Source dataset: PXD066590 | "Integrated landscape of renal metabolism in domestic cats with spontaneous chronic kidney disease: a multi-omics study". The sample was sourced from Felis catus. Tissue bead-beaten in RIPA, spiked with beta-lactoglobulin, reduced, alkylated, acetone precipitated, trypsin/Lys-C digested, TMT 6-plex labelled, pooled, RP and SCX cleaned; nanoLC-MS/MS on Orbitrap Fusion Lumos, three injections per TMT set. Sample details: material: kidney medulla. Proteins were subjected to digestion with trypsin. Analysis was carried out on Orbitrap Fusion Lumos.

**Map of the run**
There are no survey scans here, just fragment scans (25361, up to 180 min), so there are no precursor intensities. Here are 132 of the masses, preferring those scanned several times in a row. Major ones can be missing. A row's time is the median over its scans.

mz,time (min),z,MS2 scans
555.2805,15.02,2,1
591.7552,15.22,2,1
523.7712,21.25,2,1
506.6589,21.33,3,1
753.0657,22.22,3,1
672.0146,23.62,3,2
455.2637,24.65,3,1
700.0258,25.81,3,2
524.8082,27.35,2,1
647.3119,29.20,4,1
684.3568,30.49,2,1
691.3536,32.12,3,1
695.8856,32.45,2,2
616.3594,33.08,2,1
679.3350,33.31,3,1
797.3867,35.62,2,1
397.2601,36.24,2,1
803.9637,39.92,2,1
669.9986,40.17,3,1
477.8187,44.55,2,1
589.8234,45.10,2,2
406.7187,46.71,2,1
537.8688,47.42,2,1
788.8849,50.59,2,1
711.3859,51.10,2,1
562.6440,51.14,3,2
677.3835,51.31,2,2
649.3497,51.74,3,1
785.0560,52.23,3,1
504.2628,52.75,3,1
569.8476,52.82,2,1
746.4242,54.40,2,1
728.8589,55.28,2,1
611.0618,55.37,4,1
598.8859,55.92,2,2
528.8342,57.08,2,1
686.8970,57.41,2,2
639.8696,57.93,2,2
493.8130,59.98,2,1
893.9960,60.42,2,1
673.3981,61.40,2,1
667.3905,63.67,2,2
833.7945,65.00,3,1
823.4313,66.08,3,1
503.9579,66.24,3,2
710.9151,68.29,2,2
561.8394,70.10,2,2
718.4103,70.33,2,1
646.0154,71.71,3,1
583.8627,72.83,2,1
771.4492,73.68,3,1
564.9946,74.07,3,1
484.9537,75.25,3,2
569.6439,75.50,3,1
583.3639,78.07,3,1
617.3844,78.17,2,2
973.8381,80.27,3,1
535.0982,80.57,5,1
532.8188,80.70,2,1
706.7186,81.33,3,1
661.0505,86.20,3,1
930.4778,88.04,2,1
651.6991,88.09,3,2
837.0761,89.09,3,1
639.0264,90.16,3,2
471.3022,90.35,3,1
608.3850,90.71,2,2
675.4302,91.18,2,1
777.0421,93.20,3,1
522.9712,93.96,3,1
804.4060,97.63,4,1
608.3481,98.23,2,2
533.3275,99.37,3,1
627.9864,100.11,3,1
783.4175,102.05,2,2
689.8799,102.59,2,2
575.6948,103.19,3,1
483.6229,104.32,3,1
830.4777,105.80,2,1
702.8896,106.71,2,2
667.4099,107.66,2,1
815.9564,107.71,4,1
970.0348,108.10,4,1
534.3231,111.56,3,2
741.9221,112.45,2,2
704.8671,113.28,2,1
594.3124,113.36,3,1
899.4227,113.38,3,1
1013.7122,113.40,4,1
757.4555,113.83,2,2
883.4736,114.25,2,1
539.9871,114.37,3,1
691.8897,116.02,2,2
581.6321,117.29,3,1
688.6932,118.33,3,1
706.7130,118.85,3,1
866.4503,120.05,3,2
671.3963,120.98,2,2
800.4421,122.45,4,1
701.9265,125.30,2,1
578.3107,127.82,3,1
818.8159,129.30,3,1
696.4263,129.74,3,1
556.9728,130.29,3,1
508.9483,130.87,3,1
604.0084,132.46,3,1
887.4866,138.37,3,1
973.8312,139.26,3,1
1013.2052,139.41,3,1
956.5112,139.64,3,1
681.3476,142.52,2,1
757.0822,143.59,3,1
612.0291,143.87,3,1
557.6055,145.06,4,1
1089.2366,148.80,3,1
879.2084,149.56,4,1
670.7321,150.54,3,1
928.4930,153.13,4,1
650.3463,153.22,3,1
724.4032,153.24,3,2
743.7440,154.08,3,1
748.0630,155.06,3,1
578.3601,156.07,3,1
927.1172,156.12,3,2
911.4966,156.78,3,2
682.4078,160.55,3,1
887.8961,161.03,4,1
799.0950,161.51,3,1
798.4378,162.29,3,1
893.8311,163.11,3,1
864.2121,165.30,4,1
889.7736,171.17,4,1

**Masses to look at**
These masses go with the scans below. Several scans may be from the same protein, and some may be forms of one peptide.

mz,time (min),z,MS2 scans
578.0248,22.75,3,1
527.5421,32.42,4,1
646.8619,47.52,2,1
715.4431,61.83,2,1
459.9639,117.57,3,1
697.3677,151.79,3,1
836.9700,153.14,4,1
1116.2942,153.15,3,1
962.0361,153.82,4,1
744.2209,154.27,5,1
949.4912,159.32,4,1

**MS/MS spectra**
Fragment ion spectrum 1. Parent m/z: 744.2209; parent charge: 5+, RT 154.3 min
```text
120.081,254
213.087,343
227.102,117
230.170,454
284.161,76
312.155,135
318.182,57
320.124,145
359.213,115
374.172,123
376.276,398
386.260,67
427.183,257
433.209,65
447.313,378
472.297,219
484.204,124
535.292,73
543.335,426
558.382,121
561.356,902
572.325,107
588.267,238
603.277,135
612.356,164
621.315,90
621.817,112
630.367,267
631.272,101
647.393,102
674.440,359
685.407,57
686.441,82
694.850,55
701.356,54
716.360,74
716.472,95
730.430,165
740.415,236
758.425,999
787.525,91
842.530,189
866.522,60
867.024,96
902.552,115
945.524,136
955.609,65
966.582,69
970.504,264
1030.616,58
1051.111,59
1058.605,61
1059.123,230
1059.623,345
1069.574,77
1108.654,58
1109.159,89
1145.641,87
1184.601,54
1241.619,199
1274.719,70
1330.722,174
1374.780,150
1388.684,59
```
Candidates, best first:
1. (+229.16)-ELASQPDVDGFLVGGASLK(+229.16)PEFVDIINAK(+229.16) [very high]
Source protein: Triosephosphate isomerase (USP5, A0ABI7XRR2)
Peak assignments: 758.425 = b5, 561.356 = y3, 230.170 = tag ion, 543.335 = b3, 376.276 = y1, 447.313 = y2, 674.440 = y4, 1059.623 = y16++ 13C, 213.087 = PD internal, 630.367 = b4, 970.504 = b7, 427.183 = PDVD internal, 120.081 = imm. F, 588.267 = PEFVD internal, 740.415 = b5-H2O, 1059.123 = y16++, 472.297 = b2, 1241.619 = b10, 730.430 = a5, 612.356 = b4-H2O, 1374.780 = y10, 320.124 = DGF internal, 312.155 = PDV internal, 484.204 = PDVDG internal, 374.172 = PEF internal, 558.382 = SLK(+229.16) internal, 227.102 = PE internal, 359.213 = b1, 902.552 = y6, 631.272 = PDVDGF internal, 867.024 = y11++ 13C, 787.525 = y5, 1109.159 = y17++ 13C, 1069.574 = b8, 966.582 = y13++, 433.209 = DGFL internal, 866.522 = y11++, 1388.684 = b11, 1030.616 = y15++, 1108.654 = y17++, 318.182 = GFL internal, 701.356 = PEFVDI internal, 1184.601 = b9

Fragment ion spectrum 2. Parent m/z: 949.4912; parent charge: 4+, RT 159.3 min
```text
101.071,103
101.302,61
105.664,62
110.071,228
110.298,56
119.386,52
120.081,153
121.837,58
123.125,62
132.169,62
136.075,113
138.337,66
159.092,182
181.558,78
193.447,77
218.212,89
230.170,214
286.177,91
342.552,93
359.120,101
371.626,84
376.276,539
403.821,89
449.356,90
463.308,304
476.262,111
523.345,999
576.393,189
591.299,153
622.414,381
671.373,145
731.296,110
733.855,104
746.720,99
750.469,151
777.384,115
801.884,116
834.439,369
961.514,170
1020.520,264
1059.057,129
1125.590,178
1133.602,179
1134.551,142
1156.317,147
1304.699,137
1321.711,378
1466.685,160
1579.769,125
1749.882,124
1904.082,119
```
Candidates, best first:
1. DQDFLAGPHISVADLVAITELMHPVSAGC(+57.02)QVFK(+229.16) [high]
Source protein: glutathione transferase (A0ABI7ZEY2)
Peak assignments: 523.345 = y2, 376.276 = y1, 622.414 = y3, 1321.711 = y10, 110.071 = imm. H, 230.170 = tag ion, 1125.590 = y8, 1466.685 = b14, 120.081 = imm. F, 750.469 = y4, 1304.699 = y10-NH3, 1059.057 = y17++, 1579.769 = b15, 1749.882 = b17, 733.855 = b14++, 101.071 = imm. Q, 359.120 = b3, 286.177 = AIT internal

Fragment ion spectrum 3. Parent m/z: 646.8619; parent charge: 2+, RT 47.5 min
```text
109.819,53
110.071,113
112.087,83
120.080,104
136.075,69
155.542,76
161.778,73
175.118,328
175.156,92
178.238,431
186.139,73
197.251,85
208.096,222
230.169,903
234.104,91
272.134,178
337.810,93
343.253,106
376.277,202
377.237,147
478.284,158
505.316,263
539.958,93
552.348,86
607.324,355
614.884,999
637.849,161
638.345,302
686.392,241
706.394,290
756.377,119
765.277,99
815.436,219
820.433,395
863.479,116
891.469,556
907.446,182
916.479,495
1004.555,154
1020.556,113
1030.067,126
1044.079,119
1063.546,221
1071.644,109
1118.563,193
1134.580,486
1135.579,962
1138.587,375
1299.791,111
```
Candidates, best first:
1. (+229.16)-FTEVNAINR [very high]
Source protein: Periplakin (PPL, A0ABI7WEE3)
Peak assignments: 230.169 = tag ion, 891.469 = b6, 916.479 = y8, 820.433 = b5, 607.324 = b3, 175.118 = y1, 638.345 = parent-NH3++, 706.394 = b4, 686.392 = y6, 815.436 = y7, 272.134 = y2-NH3, 637.849 = parent-H2O++, 478.284 = b2, 1004.555 = b7, 377.237 = b1, 863.479 = a6, 120.080 = imm. F, 112.087 = imm. R-NH3

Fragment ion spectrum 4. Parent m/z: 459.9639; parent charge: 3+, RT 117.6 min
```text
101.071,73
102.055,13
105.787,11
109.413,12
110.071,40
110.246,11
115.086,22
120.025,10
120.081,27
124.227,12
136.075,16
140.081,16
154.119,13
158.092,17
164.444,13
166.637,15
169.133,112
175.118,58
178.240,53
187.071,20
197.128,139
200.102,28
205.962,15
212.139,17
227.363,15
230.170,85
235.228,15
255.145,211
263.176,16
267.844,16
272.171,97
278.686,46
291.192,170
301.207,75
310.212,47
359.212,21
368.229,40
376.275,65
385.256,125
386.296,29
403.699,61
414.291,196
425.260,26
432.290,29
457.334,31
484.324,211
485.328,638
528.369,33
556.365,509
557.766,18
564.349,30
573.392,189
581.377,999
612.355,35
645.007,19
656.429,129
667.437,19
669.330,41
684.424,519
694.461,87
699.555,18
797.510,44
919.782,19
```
Candidates, best first:
1. (+229.16)-ALAAQLPVLPR [very high]
Source protein: Fumarylacetoacetase-like C-terminal domain-containing protein (FAHD2A, A0ABI7Y0I2)
Peak assignments: 581.377 = y5, 485.328 = b3, 684.424 = b5, 556.365 = b4, 255.145 = y2-NH3, 484.324 = y4, 414.291 = b2, 291.192 = y5++, 197.128 = PV internal, 656.429 = a5, 385.256 = y3, 169.133 = PV-CO internal, 272.171 = y2, 694.461 = y6, 230.170 = tag ion, 301.207 = b1, 101.071 = imm. Q, 175.118 = y1, 310.212 = LPV internal, 797.510 = b6, 368.229 = y3-NH3, 528.369 = a4, 457.334 = a3, 564.349 = y5-NH3, 386.296 = a2, 200.102 = AQ internal, 158.092 = y1-NH3

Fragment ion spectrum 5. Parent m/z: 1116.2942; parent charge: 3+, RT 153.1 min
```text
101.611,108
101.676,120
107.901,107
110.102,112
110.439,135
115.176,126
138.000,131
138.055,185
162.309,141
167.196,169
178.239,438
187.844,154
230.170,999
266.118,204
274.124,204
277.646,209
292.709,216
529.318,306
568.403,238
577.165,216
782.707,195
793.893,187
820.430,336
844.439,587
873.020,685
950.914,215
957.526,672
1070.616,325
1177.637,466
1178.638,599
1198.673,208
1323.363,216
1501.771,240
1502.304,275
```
Candidates, best first:
1. (+229.16)-IGEWELIQESSVPLK(+229.16)PLFGPGYTGIR isolated at M+2 [high]
Source protein: Triosephosphate isomerase (USP5, A0ABI7XRR2)
Peak assignments: 230.170 = tag ion, 873.020 = y14++, 957.526 = b6, 1178.638 = y11 13C, 844.439 = b5, 1177.637 = y11, 820.430 = y8, 1070.616 = b7, 529.318 = b3, 1501.771 = b11, 568.403 = PLK(+229.16) internal, 1198.673 = b8

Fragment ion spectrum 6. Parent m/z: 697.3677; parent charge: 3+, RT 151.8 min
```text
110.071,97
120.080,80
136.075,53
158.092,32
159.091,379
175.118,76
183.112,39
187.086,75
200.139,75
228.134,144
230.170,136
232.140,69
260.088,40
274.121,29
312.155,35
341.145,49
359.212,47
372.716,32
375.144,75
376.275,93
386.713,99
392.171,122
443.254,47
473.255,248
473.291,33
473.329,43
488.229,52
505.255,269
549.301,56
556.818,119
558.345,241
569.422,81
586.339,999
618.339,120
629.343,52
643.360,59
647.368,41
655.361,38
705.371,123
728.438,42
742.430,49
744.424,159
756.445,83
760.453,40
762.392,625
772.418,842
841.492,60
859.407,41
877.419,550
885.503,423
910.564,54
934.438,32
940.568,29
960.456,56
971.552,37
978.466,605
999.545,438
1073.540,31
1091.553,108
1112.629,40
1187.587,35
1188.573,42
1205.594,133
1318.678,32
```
Candidates, best first:
1. (+229.16)-ENLWLNLTDGSILC(+57.02)GR [very high]
Source protein: Triosephosphate isomerase (USP5, A0ABI7XRR2)
Peak assignments: 586.339 = b3, 772.418 = b4, 762.392 = y7, 978.466 = y9, 877.419 = y8, 999.545 = b6, 885.503 = b5, 159.091 = imm. W, 505.255 = y4, 473.255 = b2, 558.345 = a3, 744.424 = a4, 228.134 = NL internal, 230.170 = tag ion, 1205.594 = y11, 705.371 = y6, 392.171 = y3, 618.339 = y5, 1091.553 = y10, 175.118 = y1, 375.144 = y3-NH3, 200.139 = NL-CO internal, 232.140 = y2, 960.456 = y9-H2O, 488.229 = y4-NH3, 359.212 = b1, 1188.573 = y11-NH3, 859.407 = y8-H2O, 1112.629 = b7, 260.088 = DGS internal, 971.552 = a6, 1187.587 = y11-H2O, 1318.678 = y12, 158.092 = y1-NH3, 1073.540 = y10-H2O, 274.121 = LC(+57.02) internal

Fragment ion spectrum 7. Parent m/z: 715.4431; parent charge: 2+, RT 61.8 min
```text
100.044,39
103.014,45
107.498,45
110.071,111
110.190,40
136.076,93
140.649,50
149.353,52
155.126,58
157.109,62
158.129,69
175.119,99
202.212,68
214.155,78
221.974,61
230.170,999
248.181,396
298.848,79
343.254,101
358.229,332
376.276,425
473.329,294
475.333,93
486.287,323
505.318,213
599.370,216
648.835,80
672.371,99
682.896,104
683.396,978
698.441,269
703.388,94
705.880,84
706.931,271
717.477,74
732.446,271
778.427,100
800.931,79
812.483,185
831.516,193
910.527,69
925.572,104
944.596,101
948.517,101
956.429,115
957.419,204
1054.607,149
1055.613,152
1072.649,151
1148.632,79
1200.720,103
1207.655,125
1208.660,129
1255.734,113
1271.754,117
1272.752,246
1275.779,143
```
Candidates, best first:
1. (+229.16)-QQLVNLEK(+229.16) [very high]
Source protein: Periplakin (PPL, A0ABI7WEE3)
Peak assignments: 230.170 = tag ion, 376.276 = y1, 358.229 = b1, 486.287 = b2, 706.931 = parent-NH3++, 732.446 = y4, 698.441 = b4, 599.370 = b3, 505.318 = y2, 831.516 = y5, 812.483 = b5, 1055.613 = b7 13C, 1072.649 = y7, 1054.607 = b7, 925.572 = b6, 944.596 = y6

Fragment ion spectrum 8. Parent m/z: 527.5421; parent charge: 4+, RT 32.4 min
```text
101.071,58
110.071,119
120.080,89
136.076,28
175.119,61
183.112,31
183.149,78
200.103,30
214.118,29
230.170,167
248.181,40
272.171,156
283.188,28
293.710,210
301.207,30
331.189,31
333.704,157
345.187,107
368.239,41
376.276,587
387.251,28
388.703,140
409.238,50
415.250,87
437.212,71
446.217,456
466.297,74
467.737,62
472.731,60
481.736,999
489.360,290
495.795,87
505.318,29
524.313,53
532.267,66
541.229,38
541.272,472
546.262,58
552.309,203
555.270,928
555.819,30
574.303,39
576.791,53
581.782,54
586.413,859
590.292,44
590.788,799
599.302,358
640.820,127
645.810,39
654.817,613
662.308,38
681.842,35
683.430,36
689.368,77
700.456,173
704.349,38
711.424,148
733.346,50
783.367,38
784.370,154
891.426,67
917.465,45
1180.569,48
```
Candidates, best first:
1. (+229.16)-GQHHSDAFAQVNPLK(+229.16) [very high]
Source protein: glutathione transferase (A0ABI7ZEY2)
Peak assignments: 481.736 = b7++, 555.270 = b8++, 586.413 = y3, 590.788 = b9++, 654.817 = b10++, 376.276 = y1, 446.217 = b6++, 489.360 = y2, 293.710 = y3++, 552.309 = b3, 700.456 = y4, 230.170 = tag ion, 388.703 = b5++, 110.071 = imm. H, 345.187 = b4++, 120.080 = imm. F, 415.250 = b2, 689.368 = b4, 437.212 = b6-H2O++, 891.426 = b6, 472.731 = b7-H2O++, 546.262 = b8-H2O++, 101.071 = imm. Q, 581.782 = b9-H2O++, 524.313 = a3, 1180.569 = b9, 645.810 = b10-H2O++, 704.349 = b11++, 683.430 = y4-NH3, 200.103 = AQ internal, 214.118 = VN internal, 387.251 = a2

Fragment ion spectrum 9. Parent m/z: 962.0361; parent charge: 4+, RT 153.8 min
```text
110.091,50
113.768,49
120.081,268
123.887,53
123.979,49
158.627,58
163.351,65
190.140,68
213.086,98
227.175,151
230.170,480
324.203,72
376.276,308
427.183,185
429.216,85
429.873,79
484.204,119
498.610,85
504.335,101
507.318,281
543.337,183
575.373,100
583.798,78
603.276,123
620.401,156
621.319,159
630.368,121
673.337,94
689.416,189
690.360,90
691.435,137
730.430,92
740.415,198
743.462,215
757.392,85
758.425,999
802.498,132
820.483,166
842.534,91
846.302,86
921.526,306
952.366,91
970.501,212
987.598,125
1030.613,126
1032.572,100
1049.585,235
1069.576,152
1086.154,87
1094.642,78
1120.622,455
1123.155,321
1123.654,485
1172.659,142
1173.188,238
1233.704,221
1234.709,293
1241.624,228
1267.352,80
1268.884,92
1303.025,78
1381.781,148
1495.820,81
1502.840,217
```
Relative to scan 1, this peptide measures about 128.05 Da heavier. Recurring here: that scan's b3, b4, b5, b7, b8 and b10. Shifted by that mass: scan 1's y1 to 504.335 (y2 here), y2 to 575.373 (y3 here), y3 to 689.416 (y4 here), y4 to 802.498 (y5 here), y6 to 1030.613 (y7 here).
Candidates, best first:
1. (+229.16)-ELASQPDVDGFLVGGASLK(+229.16)PEFVDIINAK(+229.16)Q [very high]
Source protein: Triosephosphate isomerase (USP5, A0ABI7XRR2)
Peak assignments: 758.425 = b5, 1123.654 = y17++ 13C, 230.170 = tag ion, 1123.155 = y17++, 120.081 = imm. F, 1241.624 = b10, 1233.704 = b29+++, 1502.840 = y11, 970.501 = b7, 740.415 = b5-H2O, 689.416 = y4, 427.183 = PDVD internal, 543.337 = b3, 1069.576 = b8, 802.498 = y5, 1030.613 = y7, 630.368 = b4, 484.204 = PDVDG internal, 504.335 = y2, 575.373 = y3, 730.430 = a5, 1094.642 = y16++

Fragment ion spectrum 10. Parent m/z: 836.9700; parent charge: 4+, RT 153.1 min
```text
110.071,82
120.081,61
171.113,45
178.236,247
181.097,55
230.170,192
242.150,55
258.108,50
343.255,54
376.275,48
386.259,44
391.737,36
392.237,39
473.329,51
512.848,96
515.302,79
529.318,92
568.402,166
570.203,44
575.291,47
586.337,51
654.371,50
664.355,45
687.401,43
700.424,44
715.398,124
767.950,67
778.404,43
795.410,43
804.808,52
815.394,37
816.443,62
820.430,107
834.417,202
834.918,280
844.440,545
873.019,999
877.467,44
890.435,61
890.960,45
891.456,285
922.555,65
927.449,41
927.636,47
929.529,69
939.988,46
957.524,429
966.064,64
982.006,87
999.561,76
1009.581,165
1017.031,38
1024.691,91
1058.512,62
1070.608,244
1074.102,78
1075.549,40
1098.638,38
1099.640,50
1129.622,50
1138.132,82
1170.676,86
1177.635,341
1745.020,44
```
Candidates, best first:
1. (+229.16)-IGEWELIQESSVPLK(+229.16)PLFGPGYTGIR [very high]
Source protein: Triosephosphate isomerase (USP5, A0ABI7XRR2)
Peak assignments: 873.019 = y14++, 844.440 = b5, 957.524 = b6, 1177.635 = y11, 1070.608 = b7, 230.170 = tag ion, 568.402 = PLK(+229.16) internal, 1009.581 = y17++, 715.398 = b4, 820.430 = y8, 529.318 = b3, 1138.132 = y19++, 1074.102 = y18++, 929.529 = a6, 767.950 = y12++, 922.555 = y15++, 966.064 = y16++, 816.443 = a5, 120.081 = imm. F, 242.150 = IQ internal, 343.255 = b1, 258.108 = QE internal, 1129.622 = y19-NH3++, 171.113 = GI internal, 1745.020 = y14, 687.401 = a4

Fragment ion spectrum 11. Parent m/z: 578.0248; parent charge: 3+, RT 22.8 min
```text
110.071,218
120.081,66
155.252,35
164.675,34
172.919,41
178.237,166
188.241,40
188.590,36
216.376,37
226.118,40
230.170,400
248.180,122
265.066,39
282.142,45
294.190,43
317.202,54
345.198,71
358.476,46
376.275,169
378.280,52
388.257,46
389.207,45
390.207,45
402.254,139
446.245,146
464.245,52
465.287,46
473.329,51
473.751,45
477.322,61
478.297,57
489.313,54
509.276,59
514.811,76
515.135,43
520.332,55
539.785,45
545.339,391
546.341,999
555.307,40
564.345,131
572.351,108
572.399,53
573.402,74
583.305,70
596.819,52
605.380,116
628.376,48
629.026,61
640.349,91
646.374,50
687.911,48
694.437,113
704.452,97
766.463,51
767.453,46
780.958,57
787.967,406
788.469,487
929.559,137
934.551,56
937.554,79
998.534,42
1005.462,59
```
Candidates, best first:
1. (+229.16)-DTK(+229.16)PQVQTK(+229.16) [very high]
Source protein: Periplakin (PPL, A0ABI7WEE3)
Peak assignments: 230.170 = tag ion, 376.275 = y1, 446.245 = b2, 402.254 = b3++, 929.559 = y6, 564.345 = b6++, 605.380 = y3, 694.437 = y8++, 572.351 = parent-NH3+++, 704.452 = y4, 514.811 = b5++, 345.198 = b1, 477.322 = y2, 317.202 = a1, 628.376 = b7++, 465.287 = y6++, 294.190 = y3-H2O++

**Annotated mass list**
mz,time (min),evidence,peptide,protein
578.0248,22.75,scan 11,(+229.16)-DTK(+229.16)PQVQTK(+229.16),PPL
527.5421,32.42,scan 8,(+229.16)-GQHHSDAFAQVNPLK(+229.16),glutathione transferase (A0ABI7ZEY2)
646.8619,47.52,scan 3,(+229.16)-FTEVNAINR,PPL
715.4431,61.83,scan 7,(+229.16)-QQLVNLEK(+229.16),PPL
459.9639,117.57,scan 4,(+229.16)-ALAAQLPVLPR,FAHD2A
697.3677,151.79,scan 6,(+229.16)-ENLWLNLTDGSILC(+57.02)GR,USP5
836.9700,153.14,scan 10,(+229.16)-IGEWELIQESSVPLK(+229.16)PLFGPGYTGIR,USP5
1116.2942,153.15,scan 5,(+229.16)-IGEWELIQESSVPLK(+229.16)PLFGPGYTGIR isolated at M+2,USP5
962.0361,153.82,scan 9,(+229.16)-ELASQPDVDGFLVGGASLK(+229.16)PEFVDIINAK(+229.16)Q,USP5
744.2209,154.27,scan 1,(+229.16)-ELASQPDVDGFLVGGASLK(+229.16)PEFVDIINAK(+229.16),USP5
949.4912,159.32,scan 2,DQDFLAGPHISVADLVAITELMHPVSAGC(+57.02)QVFK(+229.16),glutathione transferase (A0ABI7ZEY2)

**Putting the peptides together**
- Scans 1, 5, 6, 9 and 10: 4 peptides of Triosephosphate isomerase (USP5, A0ABI7XRR2). These scans cover residues 239-254, 337-362 and 1061-1090 of its 1090 residues.
- Scans 2 and 8: 2 peptides of glutathione transferase (A0ABI7ZEY2). These scans cover residues 75-89 and 191-223 of its 277 residues.
- Scans 3, 7 and 11: 3 peptides of Periplakin (PPL, A0ABI7WEE3). These scans cover residues 859-867, 1294-1302 and 1498-1505 of its 1769 residues.